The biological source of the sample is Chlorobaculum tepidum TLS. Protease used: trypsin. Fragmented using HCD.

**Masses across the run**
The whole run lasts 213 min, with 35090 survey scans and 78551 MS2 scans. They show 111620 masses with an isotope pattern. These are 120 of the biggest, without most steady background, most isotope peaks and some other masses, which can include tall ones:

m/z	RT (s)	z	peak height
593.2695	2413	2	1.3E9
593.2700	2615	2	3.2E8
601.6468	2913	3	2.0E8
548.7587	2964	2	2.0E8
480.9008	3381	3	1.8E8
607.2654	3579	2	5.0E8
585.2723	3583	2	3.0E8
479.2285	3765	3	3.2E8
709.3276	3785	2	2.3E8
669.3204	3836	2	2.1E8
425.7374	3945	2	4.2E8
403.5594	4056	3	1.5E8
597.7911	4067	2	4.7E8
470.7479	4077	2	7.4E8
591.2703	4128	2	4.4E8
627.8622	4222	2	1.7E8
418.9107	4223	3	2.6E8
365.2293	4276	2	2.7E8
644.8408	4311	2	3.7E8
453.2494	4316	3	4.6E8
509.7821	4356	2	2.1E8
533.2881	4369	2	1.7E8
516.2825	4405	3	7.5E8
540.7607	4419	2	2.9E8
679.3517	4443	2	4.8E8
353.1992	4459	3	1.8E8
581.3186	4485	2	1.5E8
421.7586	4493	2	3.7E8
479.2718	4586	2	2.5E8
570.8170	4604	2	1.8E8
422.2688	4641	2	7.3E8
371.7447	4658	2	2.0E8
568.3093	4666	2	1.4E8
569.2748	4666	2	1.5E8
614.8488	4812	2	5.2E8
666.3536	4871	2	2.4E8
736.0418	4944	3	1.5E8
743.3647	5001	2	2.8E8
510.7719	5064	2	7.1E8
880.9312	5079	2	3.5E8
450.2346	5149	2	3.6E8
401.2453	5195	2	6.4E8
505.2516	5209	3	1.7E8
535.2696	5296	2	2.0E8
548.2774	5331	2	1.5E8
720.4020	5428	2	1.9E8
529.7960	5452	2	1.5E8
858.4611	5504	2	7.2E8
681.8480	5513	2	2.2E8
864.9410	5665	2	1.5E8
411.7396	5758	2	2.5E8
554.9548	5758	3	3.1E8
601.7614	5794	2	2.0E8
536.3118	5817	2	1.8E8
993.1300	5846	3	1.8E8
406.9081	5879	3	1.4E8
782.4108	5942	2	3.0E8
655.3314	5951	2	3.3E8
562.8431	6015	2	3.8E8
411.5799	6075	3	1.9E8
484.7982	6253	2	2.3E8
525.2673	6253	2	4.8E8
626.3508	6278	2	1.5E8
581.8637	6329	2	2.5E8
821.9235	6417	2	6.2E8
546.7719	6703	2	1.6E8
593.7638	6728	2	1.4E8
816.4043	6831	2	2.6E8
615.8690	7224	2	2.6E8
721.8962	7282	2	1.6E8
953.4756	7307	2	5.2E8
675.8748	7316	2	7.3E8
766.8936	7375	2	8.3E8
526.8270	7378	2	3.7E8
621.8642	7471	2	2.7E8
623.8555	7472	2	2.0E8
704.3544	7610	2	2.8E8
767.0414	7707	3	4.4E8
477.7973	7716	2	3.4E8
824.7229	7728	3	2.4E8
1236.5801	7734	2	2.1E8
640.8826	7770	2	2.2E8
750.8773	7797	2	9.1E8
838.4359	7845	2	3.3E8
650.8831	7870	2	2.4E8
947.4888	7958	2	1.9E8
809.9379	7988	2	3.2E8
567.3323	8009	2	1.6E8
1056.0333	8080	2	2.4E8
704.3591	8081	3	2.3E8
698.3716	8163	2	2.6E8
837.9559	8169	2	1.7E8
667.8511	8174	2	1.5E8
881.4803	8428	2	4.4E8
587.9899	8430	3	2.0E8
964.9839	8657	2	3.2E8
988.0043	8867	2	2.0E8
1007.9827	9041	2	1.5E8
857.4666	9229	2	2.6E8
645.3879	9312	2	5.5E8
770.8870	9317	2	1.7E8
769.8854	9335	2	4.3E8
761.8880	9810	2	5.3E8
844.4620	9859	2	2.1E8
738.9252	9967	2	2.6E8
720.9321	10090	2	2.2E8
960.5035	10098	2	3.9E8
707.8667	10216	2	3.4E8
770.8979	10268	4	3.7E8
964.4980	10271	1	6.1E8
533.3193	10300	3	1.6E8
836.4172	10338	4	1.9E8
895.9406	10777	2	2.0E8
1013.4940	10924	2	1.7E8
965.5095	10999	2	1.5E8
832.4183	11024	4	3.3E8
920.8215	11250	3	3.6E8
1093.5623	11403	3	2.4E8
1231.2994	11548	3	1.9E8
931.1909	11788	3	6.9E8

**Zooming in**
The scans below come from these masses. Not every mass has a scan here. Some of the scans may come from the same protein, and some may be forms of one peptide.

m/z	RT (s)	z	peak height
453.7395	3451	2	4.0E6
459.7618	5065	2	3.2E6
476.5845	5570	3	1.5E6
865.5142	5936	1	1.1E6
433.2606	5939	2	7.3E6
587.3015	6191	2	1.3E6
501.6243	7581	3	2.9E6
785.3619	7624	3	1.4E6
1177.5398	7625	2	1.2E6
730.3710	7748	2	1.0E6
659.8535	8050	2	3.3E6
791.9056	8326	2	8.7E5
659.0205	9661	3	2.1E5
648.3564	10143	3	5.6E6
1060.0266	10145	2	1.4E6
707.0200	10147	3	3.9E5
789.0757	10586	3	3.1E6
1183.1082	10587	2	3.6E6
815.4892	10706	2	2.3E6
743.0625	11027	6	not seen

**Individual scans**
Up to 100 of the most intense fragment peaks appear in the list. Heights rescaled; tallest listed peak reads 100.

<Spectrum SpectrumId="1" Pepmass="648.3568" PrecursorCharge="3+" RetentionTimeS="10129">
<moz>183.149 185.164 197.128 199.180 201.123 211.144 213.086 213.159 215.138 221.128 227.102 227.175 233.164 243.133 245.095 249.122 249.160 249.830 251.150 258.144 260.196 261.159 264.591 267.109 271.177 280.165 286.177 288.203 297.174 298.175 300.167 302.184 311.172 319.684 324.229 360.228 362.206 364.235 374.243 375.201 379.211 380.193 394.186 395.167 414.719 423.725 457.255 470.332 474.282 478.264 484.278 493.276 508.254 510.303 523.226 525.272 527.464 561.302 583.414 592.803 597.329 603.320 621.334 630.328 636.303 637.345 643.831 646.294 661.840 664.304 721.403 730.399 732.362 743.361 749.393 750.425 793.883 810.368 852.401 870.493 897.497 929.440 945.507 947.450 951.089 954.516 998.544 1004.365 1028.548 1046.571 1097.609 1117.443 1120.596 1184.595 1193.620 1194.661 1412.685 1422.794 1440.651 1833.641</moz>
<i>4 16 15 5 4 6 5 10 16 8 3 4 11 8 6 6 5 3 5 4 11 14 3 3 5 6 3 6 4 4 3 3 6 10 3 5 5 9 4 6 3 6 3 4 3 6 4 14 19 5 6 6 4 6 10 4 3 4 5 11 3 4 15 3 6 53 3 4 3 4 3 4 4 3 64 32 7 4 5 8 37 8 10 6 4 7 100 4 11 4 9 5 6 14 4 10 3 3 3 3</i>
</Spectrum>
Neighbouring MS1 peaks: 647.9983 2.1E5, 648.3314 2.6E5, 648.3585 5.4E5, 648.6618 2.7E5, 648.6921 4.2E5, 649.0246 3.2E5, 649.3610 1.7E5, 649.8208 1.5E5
What it could be:
  ILHEQQPVTFLYWIR, 99%
Labelled peaks: 197.13: int. PV, 199.18: a2, 201.12: int. VT, 221.13: int. TF-CO, 227.18: b2, 233.16: int. FL-CO, 249.12: int. TF, 251.15: int. LH, 261.16: int. FL, 267.11: int. HE, 271.18: y2-NH3, 280.17: int. PVT-H2O, 288.20: y2, 298.18: int. PVT, 311.17: b5++, 362.21: int. TFL, 364.24: b3, 375.20: b6++, 380.19: int. LHE, 395.17: int. HEQ, 414.72: b7-H2O++, 423.73: b7++, 457.26: y3-NH3, 474.28: y3, 493.28: b4, 508.25: int. LHEQ, 523.23: int. HEQQ, 525.27: int. TFLY, 603.32: b5-H2O, 621.33: b5, 637.35: y4, 721.40: a6, 732.36: b6-NH3, 749.39: b6, 750.43: y5, 897.50: y6, 945.51: b8, 998.54: y7, 1028.55: b9-H2O, 1046.57: b9, 1097.61: y8, 1193.62: b10, 1194.66: y9

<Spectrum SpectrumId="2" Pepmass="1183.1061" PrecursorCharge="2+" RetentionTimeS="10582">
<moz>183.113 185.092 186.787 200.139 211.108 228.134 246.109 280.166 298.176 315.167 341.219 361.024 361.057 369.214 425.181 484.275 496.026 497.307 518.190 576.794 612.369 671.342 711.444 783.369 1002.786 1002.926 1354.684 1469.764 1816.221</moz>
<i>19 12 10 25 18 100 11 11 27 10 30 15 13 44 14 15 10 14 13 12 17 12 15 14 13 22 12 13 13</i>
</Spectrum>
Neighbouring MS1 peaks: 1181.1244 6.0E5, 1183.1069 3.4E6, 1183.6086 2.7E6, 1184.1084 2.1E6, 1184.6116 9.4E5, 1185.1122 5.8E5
What it could be:
  LNISGTFYNIDDWTLKPSIAP, 90%
Labelled peaks: 185.09: int. PS, 200.14: a2, 211.11: b2-NH3, 228.13: b2, 246.11: int. SGT, 280.17: int. PSI-H2O, 298.18: int. PSI, 315.17: int. NIS, 341.22: b3, 369.21: y4-H2O, 425.18: int. FYN, 484.28: y5, 518.19: int. DDWT, 612.37: y6, 1469.76: y13

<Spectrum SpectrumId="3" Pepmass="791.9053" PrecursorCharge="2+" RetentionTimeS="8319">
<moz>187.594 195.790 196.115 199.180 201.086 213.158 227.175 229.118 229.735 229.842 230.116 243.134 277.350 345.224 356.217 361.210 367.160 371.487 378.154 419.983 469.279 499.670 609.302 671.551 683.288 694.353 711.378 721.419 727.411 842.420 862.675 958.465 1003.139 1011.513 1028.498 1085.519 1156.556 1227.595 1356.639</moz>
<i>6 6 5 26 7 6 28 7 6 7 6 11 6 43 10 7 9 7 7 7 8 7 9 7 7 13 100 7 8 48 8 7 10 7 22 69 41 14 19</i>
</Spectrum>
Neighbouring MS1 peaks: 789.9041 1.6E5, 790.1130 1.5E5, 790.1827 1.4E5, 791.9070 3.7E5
What it could be:
  LLEAAGWMPGPDGIR, 99%
Labelled peaks: 199.18: a2, 201.09: int. EA, 227.18: b2, 243.13: int. LE, 345.22: y3, 356.22: b3, 367.16: int. PGPD, 694.35: y7-NH3, 711.38: y7, 842.42: y8, 1028.50: y9, 1085.52: y10, 1156.56: y11, 1227.60: y12, 1356.64: y13

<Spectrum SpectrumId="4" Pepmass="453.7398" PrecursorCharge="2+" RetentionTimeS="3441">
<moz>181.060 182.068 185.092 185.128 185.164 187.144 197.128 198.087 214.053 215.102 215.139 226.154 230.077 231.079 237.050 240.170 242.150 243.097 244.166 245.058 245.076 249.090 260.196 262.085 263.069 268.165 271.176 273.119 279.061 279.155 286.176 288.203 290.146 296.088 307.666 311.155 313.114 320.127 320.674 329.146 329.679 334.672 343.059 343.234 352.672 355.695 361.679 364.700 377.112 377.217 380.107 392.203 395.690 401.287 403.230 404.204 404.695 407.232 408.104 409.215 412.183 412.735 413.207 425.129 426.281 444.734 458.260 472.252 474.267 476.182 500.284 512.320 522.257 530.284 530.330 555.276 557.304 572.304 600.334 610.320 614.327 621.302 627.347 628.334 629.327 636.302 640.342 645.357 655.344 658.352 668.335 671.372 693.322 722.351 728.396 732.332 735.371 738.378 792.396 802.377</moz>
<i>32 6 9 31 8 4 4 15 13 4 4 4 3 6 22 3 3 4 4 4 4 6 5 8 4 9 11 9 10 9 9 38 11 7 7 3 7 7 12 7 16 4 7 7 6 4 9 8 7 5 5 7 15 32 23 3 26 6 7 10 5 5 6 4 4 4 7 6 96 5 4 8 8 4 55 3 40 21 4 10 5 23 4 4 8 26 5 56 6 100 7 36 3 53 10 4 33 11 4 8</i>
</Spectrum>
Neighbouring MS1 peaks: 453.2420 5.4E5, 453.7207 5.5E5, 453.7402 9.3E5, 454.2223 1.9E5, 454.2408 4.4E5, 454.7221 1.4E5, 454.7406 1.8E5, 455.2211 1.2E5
What it could be:
  ALTM[Oxidation]AIDR, 99%
Labelled peaks: 185.13: b2, 268.17: b3-H2O, 273.12: y2-NH3, 279.16: y5-CH4SO++, 286.18: b3, 290.15: y2, 311.16: y5++, 320.13: int. TM[Oxidation]A, 329.68: y6-CH4SO++, 352.67: y6-H2O++, 361.68: y6++, 403.23: y3, 409.22: y7-H2O++, 444.73: parent-H2O++, 474.27: y4, 557.30: y5-CH4SO, 621.30: y5, 658.35: y6-CH4SO, 722.35: y6
Another precursor seems to contribute: NM[Oxidation]DEILR/2 at m/z 453.72, with 262.09: b2, 288.20: y2, 377.11: b3, 401.29: y3, 530.33: y4, 645.36: y5, 792.40: y6

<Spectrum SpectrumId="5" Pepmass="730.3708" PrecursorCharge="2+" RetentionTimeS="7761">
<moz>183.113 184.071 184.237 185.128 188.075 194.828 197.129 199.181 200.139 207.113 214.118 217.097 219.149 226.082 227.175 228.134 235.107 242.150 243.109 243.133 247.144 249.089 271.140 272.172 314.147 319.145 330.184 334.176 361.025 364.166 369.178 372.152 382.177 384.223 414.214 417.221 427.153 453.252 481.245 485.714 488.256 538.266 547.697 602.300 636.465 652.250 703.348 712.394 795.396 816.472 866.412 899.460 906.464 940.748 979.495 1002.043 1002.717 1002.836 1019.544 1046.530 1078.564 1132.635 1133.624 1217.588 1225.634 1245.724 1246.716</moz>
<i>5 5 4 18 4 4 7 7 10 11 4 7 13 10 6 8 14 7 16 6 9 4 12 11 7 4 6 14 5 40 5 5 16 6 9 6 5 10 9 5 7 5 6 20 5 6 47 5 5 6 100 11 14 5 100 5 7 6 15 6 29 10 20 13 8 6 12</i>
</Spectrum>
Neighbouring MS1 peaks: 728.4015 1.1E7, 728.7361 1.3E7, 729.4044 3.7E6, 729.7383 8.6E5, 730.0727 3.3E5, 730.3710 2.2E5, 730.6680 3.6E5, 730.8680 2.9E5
What it could be:
  FSFVLYTNAGNAR, 99%
Labelled peaks: 207.11: a2, 217.10: b2-H2O, 219.15: int. FV-CO, 235.11: b2, 243.11: int. NAG, 247.14: int. FV, 314.15: int. AGNA, 334.18: int. SFV, 364.17: b3-H2O, 382.18: b3, 417.22: y4, 453.25: a4, 481.25: b4, 488.26: y5, 602.30: y6, 703.35: y7, 866.41: y8, 979.50: y9, 1078.56: y10, 1225.63: y11

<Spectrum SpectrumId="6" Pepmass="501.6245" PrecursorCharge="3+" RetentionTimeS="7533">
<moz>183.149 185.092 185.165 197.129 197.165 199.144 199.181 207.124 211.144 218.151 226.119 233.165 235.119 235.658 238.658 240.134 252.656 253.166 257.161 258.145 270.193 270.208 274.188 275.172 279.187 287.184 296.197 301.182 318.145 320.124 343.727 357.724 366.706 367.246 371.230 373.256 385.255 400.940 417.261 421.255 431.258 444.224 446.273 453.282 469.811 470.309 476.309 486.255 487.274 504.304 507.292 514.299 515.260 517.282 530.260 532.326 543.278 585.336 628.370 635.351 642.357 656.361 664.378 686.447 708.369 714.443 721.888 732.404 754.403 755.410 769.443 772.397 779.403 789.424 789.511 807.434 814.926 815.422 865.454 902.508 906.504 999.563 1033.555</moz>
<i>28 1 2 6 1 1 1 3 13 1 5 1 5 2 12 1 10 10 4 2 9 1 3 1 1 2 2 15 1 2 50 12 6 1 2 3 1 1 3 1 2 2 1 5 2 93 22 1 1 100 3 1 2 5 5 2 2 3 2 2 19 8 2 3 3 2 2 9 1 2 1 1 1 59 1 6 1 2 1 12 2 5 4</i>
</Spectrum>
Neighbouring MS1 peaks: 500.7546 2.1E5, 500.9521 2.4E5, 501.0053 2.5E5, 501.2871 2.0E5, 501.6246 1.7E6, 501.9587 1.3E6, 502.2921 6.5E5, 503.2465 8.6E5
What it could be:
  IRPHPLFGDPVVR, 99%
Labelled peaks: 183.15: int. PL-CO, 197.13: int. PV, 199.14: int. VV, 207.12: int. PH-CO, 211.14: int. PL, 235.12: int. PH, 235.66: y4++, 252.66: b4++, 253.17: b2-NH3, 257.16: y2-NH3, 270.19: b2, 274.19: y2, 296.20: int. PVV, 301.18: b5++, 320.12: int. FGD, 357.72: b6++, 367.25: b3, 373.26: y3, 431.26: b7++, 453.28: y4-NH3, 470.31: y4, 476.31: a4, 487.27: b4-NH3, 504.30: b4, 517.28: b9++, 530.26: int. PLFGD, 585.34: y5, 642.36: y6, 656.36: b12-NH3++, 686.45: a6, 714.44: b6, 772.40: y7-NH3, 789.42: y7, 902.51: y8, 999.56: y9, 1033.56: b9

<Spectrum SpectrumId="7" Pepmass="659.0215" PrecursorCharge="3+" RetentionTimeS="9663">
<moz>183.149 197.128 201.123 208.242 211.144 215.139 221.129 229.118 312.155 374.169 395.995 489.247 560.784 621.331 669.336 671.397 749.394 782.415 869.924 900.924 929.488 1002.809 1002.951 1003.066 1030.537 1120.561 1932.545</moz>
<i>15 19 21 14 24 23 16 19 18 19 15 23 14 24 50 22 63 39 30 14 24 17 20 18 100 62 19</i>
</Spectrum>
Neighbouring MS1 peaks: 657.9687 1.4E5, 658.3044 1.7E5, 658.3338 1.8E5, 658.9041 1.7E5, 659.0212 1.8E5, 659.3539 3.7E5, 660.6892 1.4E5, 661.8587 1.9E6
What it could be:
  ILHEQQPVTFLYW[Dioxidation]IR, 40%
Labelled peaks: 197.13: int. PV, 201.12: int. VT, 489.25: y3-NH3, 621.33: b5, 669.34: y4, 749.39: b6, 782.42: y5, 929.49: y6, 1030.54: y7

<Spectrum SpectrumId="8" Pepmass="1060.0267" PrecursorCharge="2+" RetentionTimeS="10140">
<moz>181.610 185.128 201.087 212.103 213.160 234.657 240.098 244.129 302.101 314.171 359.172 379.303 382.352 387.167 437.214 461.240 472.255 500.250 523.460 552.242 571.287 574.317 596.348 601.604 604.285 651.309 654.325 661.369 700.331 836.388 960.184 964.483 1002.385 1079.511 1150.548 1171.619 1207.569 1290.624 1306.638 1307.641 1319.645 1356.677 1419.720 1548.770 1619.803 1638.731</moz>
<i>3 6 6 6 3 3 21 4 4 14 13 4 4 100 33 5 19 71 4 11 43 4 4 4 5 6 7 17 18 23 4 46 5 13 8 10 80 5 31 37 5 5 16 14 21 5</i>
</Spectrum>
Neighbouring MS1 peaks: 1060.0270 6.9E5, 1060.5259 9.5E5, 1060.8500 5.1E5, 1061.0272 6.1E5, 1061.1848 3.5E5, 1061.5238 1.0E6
What it could be:
  [Gln->pyro-Glu]-QQFLAELVGADKGQVDFDR, 99%
Labelled peaks: 185.13: int. LA, 201.09: int. AE, 212.10: a2, 213.16: int. LV, 240.10: b2, 244.13: int. DK, 314.17: int. LAE, 359.17: a3, 387.17: b3, 437.21: y3, 461.24: int. FLAE, 472.26: a4, 500.25: b4, 552.24: y4, 571.29: b5, 604.29: y11++, 651.31: y5, 700.33: b6, 836.39: y7, 964.48: y8, 1079.51: y9, 1150.55: y10, 1207.57: y11, 1306.64: y12, 1307.64: y12 isotope, 1419.72: y13, 1548.77: y14, 1619.80: y15

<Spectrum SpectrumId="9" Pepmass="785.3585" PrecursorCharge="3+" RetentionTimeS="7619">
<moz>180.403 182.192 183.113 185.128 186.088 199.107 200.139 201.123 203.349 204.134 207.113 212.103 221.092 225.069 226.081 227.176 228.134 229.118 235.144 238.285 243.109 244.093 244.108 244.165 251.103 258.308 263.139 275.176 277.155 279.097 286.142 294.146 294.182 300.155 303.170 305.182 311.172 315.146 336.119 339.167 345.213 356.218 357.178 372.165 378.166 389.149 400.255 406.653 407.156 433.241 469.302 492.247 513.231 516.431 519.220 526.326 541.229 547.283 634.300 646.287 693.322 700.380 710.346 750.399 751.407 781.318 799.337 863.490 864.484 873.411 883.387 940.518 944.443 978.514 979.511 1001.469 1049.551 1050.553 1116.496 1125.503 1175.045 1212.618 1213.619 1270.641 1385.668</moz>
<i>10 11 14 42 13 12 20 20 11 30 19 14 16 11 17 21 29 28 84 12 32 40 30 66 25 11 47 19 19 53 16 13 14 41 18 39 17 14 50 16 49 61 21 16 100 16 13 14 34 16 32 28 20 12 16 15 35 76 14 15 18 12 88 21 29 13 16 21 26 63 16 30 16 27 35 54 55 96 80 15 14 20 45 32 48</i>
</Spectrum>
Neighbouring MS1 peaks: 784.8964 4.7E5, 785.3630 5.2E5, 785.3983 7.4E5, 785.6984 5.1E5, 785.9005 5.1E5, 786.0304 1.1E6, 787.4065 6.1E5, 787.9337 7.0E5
What it could be:
  VYDYVGWQNIDGAYYNQTGK, 99%
Labelled peaks: 204.13: y2, 235.14: a2, 244.09: int. DGA, 263.14: b2, 286.14: int. IDG, 305.18: y3, 372.17: int. GWQ, 378.17: b3, 407.16: int. DGAY, 433.24: y4, 513.23: a4, 541.23: b4, 547.28: y5, 693.32: y6-NH3, 710.35: y6, 873.41: y7, 944.44: y8, 1001.47: y9, 1116.50: y10, 1125.50: b9
Another precursor seems to contribute: ALDGYADLYLETPK/2 at m/z 784.90, with 185.13: b2, 244.17: y2, 300.16: b3, 345.21: y3, 357.18: b4, 750.40: y6, 863.49: y7, 978.51: y8, 1049.55: y9, 1212.62: y10

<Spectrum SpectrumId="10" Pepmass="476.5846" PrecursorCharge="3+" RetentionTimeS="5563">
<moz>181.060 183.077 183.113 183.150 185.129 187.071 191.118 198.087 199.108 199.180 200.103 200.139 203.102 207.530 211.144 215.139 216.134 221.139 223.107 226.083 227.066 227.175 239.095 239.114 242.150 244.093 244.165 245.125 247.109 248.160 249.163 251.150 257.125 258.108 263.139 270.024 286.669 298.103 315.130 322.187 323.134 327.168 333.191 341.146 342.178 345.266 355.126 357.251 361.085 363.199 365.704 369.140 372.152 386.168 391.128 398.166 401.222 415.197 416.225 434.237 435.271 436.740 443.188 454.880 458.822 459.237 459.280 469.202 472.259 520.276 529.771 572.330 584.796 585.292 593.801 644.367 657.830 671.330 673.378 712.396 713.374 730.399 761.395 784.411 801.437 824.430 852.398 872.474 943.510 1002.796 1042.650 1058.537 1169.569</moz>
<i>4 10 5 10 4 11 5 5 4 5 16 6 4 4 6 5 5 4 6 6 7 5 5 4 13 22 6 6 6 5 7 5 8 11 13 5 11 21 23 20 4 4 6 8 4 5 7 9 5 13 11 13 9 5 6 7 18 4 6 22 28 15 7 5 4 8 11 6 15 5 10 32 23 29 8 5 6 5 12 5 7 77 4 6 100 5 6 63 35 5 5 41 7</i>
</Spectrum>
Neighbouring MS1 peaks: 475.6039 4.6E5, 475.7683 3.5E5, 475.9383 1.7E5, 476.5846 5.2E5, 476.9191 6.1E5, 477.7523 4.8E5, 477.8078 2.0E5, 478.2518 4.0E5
What it could be:
  LGAQDAAAGTHLFR, 99%
Labelled peaks: 187.07: int. DA, 200.10: int. AQ, 239.11: int. TH, 242.15: b3, 244.09: int. QD, 251.15: int. HL, 257.13: int. GAQ, 258.11: int. DAA, 286.67: y4++, 315.13: int. AQD, 322.19: y2, 365.70: y6++, 372.15: int. GAQD, 386.17: int. AQDA, 401.22: y7++, 435.27: y3, 436.74: y8++, 472.26: y9++, 529.77: y10++, 572.33: y4, 584.80: y11-H2O++, 585.29: y11-NH3++, 593.80: y11++, 657.83: y13++, 673.38: y5, 713.37: y6-NH3, 730.40: y6, 784.41: y7-NH3, 801.44: y7, 872.47: y8, 943.51: y9, 1058.54: y10, 1169.57: y11-NH3

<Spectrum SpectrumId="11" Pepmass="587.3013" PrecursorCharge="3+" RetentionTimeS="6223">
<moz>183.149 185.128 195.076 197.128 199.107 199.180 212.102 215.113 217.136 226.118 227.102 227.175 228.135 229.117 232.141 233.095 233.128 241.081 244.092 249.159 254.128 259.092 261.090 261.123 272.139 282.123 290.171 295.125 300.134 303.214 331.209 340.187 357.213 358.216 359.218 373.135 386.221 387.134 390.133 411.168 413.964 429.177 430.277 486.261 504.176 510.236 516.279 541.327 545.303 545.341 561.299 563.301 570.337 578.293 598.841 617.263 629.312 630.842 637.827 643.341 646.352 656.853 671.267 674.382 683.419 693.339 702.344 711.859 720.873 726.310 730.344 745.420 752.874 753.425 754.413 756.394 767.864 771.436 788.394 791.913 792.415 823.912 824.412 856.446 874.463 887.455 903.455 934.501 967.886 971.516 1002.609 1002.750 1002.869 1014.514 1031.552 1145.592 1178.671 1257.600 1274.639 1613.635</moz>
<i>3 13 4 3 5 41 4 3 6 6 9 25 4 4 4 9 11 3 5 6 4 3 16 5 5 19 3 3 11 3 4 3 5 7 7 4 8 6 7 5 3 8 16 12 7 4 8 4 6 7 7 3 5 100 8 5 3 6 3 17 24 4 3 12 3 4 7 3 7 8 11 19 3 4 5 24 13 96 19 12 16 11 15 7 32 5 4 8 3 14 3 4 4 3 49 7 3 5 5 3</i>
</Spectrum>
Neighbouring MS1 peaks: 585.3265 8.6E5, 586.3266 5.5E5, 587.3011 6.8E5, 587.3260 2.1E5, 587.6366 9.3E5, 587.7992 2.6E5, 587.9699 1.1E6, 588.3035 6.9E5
What it could be: unknown

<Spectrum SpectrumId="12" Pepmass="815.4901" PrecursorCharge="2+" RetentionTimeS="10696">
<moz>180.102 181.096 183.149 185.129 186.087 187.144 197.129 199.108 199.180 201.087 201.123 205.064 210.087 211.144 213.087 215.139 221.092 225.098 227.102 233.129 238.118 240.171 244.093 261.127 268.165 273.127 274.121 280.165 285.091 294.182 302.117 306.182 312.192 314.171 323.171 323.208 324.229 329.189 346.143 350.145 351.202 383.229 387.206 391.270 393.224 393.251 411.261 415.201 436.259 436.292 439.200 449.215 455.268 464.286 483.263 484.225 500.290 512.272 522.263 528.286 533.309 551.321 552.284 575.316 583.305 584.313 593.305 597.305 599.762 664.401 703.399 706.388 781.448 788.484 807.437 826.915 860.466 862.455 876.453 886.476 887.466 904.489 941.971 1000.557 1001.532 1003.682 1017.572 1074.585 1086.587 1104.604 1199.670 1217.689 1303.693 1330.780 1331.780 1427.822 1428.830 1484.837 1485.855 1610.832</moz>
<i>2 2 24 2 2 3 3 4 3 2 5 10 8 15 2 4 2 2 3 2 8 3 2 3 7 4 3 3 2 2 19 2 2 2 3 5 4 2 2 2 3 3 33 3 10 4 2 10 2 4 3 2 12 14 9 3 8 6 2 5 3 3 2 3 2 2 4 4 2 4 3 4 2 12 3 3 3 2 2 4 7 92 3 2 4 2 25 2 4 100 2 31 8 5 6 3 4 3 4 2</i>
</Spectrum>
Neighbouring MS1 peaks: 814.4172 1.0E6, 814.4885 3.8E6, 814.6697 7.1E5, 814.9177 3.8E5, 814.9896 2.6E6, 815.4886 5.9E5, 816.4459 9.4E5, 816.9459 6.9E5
What it could be: unidentified
A peptide near this m/z would explain some peaks: M[Oxidation]GPLLSLPTLAEAFR/2 at m/z 816.44, with 205.06: b2, 302.12: b3, 393.22: y3, 415.20: b4, 522.26: y4, 528.29: b5, 593.31: y5, 706.39: y6, 807.44: y7, 904.49: y8, 1017.57: y9, 1104.60: y10, 1217.69: y11, 1330.78: y12, 1427.82: y13

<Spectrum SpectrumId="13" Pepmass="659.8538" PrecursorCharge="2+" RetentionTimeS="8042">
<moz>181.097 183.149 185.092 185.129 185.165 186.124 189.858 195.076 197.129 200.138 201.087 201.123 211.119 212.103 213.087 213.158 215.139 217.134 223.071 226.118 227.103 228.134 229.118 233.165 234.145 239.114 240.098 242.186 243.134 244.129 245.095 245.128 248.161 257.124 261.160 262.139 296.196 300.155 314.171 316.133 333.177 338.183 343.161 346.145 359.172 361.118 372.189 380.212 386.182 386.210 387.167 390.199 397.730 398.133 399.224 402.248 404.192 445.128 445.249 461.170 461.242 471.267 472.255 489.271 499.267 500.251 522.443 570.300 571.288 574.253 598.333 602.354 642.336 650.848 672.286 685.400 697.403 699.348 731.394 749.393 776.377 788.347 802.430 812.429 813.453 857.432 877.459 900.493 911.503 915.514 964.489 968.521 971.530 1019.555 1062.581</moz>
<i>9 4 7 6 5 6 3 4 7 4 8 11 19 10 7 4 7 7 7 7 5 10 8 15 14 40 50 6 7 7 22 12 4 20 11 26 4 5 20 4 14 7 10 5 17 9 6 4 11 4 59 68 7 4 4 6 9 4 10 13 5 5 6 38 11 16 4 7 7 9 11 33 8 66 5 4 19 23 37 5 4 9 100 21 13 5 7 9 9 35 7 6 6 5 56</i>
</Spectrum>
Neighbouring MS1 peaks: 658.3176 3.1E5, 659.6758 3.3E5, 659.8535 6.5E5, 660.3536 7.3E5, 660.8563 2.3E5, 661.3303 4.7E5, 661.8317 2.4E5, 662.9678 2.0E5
What it could be:
  QQFLAELVGADK, 99%
Labelled peaks: 185.13: int. LA, 185.17: int. LV-CO, 201.09: int. AE, 213.16: int. LV, 215.14: int. EL-CO, 228.13: int. VGA, 233.17: int. FL-CO, 239.11: b2-H2O, 240.10: b2-NH3, 243.13: int. EL, 244.13: y2-H2O, 257.12: b2, 261.16: int. FL, 262.14: y2, 314.17: int. LAE, 333.18: y3, 343.16: int. VGAD, 372.19: y4-H2O, 386.18: b3-H2O, 387.17: b3-NH3, 390.20: y4, 399.22: int. ELVG, 404.19: b3, 461.24: int. FLAE, 489.27: y5, 499.27: b4-H2O, 500.25: b4-NH3, 570.30: b5-H2O, 571.29: b5-NH3, 602.35: y6, 650.85: parent-H2O++, 699.35: b6-H2O, 731.39: y7, 802.43: y8, 812.43: b7-H2O, 911.50: b8-H2O, 915.51: y9, 968.52: b9-H2O, 1062.58: y10
Another precursor seems to contribute: VTHLFVPM[Oxidation]ASGAM[Oxidation]ISGIGR/3 at m/z 659.34, with 201.12: b2, 338.18: b3, 402.25: y4, 598.33: b5, 697.40: b6, 749.39: y7, 877.46: y9, 964.49: y10

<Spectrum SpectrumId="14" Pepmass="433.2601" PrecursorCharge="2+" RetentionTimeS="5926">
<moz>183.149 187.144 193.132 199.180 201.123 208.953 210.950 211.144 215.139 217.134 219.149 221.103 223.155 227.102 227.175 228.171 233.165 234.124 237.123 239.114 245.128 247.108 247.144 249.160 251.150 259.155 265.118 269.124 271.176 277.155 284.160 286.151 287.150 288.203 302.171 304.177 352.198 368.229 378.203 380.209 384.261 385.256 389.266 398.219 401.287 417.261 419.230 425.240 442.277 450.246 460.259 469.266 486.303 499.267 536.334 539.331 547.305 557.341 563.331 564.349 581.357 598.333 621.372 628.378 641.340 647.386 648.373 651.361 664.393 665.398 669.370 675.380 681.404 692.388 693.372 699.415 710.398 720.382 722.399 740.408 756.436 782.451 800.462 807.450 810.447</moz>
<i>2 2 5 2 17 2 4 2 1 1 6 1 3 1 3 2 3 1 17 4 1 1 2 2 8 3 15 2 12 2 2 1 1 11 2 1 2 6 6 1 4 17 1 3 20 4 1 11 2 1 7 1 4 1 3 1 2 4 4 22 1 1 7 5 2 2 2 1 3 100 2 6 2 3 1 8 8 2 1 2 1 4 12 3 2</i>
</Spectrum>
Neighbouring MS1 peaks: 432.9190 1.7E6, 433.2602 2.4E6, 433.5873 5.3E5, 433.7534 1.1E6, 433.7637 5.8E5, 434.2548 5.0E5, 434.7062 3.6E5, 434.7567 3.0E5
What it could be:
  SITYILR, 99%
Labelled peaks: 187.14: int. IT-CO, 199.18: int. IL-CO, 201.12: b2, 215.14: int. IT, 227.18: int. IL, 237.12: int. TY-CO, 247.11: int. TY-H2O, 249.16: int. YI-CO, 265.12: int. TY, 271.18: y2-NH3, 277.16: int. YI, 284.16: b3-H2O, 288.20: y2, 302.17: b3, 378.20: int. ITY, 384.26: y3-NH3, 401.29: y3, 564.35: y4, 647.39: y5-H2O, 648.37: y5-NH3, 665.40: y5
Another precursor seems to contribute: VFLHTAAATPLR/3 at m/z 432.92, with 247.14: b2, 385.26: y3, 486.30: y4, 557.34: y5, 598.33: b5, 628.38: y6, 669.37: b6, 699.42: y7, 740.41: b7, 800.46: y8

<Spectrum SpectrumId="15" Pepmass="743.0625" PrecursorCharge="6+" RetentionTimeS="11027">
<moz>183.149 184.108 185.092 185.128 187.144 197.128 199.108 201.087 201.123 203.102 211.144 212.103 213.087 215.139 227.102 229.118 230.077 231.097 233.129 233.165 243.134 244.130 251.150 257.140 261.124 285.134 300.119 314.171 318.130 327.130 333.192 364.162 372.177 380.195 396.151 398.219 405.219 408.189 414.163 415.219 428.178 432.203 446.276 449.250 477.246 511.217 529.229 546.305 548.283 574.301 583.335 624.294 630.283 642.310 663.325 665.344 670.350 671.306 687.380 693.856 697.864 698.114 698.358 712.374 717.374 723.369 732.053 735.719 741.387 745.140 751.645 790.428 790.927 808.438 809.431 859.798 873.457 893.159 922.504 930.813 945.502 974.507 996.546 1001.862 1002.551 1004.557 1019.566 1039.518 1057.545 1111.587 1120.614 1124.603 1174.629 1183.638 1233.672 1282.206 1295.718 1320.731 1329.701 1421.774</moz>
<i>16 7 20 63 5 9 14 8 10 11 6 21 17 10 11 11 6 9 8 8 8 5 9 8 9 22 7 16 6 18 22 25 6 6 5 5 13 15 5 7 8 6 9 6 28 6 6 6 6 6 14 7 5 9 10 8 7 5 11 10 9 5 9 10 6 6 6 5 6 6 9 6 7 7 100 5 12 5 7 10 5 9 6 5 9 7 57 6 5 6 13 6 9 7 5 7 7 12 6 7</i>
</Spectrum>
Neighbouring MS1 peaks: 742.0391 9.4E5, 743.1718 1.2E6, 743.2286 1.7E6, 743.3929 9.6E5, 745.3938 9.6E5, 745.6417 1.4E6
What it could be:
  AIETPNDTTLIFHFYKPVPEHLALFHTSLTPLPEHLWK, 90%
Labelled peaks: 185.13: b2, 300.12: int. DTT-H2O, 314.17: b3, 318.13: int. DTT, 327.13: int. PND, 333.19: y2, 364.16: int. PEH, 380.20: int. EHL, 398.22: int. IFH, 405.22: y6++, 415.22: b4, 428.18: int. TPND, 432.20: int. FHF, 446.28: y3, 477.25: int. PEHL, 529.23: int. PNDTT, 548.28: int. PEHLA, 574.30: int. PLPEH, 583.34: y4, 642.31: int. PNDTTL, 663.33: int. PEHLW, 687.38: int. PLPEHL, 712.37: y5, 809.43: y6, 1019.57: y8, 1120.61: y9, 1174.63: y20-H2O++, 1183.64: y20++, 1320.73: y11, 1421.77: y12

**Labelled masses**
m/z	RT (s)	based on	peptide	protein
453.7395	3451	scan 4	ALTM[Oxidation]AIDR	Peptide ABC transporter, periplasmic peptide-binding protein (Q8KBZ8)
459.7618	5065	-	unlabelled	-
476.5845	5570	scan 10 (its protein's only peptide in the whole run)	LGAQDAAAGTHLFR	DUF123 domain-containing protein (Q8KFW9) (rests on one peptide)
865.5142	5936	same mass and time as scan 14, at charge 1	SITYILR	Peptide ABC transporter, periplasmic peptide-binding protein (Q8KBZ8)
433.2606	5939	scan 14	SITYILR	Peptide ABC transporter, periplasmic peptide-binding protein (Q8KBZ8)
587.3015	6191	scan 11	unlabelled	-
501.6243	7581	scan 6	IRPHPLFGDPVVR	Peptide ABC transporter, periplasmic peptide-binding protein (Q8KBZ8)
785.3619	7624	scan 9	VYDYVGWQNIDGAYYNQTGK	Peptide ABC transporter, periplasmic peptide-binding protein (Q8KBZ8)
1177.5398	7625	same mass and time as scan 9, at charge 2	VYDYVGWQNIDGAYYNQTGK	Peptide ABC transporter, periplasmic peptide-binding protein (Q8KBZ8)
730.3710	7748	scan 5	FSFVLYTNAGNAR	Peptide ABC transporter, periplasmic peptide-binding protein (Q8KBZ8)
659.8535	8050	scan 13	QQFLAELVGADK	Peptide ABC transporter, periplasmic peptide-binding protein (Q8KBZ8)
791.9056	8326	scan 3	LLEAAGWMPGPDGIR	Peptide ABC transporter, periplasmic peptide-binding protein (Q8KBZ8)
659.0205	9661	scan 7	ILHEQQPVTFLYW[Dioxidation]IR (only a guess)	Peptide ABC transporter, periplasmic peptide-binding protein (Q8KBZ8), if the peptide is right
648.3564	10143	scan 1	ILHEQQPVTFLYWIR	Peptide ABC transporter, periplasmic peptide-binding protein (Q8KBZ8)
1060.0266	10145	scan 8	[Gln->pyro-Glu]-QQFLAELVGADKGQVDFDR	Peptide ABC transporter, periplasmic peptide-binding protein (Q8KBZ8)
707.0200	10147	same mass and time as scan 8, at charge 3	[Gln->pyro-Glu]-QQFLAELVGADKGQVDFDR	Peptide ABC transporter, periplasmic peptide-binding protein (Q8KBZ8)
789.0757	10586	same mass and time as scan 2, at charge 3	LNISGTFYNIDDWTLKPSIAP	Peptide ABC transporter, periplasmic peptide-binding protein (Q8KBZ8)
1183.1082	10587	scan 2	LNISGTFYNIDDWTLKPSIAP	Peptide ABC transporter, periplasmic peptide-binding protein (Q8KBZ8)
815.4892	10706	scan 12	unlabelled	-
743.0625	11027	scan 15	AIETPNDTTLIFHFYKPVPEHLALFHTSLTPLPEHLWK	Peptide ABC transporter, periplasmic peptide-binding protein (Q8KBZ8)

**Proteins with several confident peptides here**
- Scans 1, 2, 3, 4, 5, 6, 8, 9, 13, 14 and 15: 11 peptides of Peptide ABC transporter, periplasmic peptide-binding protein (CT1632, Q8KBZ8). These scans cover residues 77-83, 116-172, 274-306, 308-315, 359-373, 380-392, 494-508 and 522-542 of its 542 residues. Scan 7 may belong here too.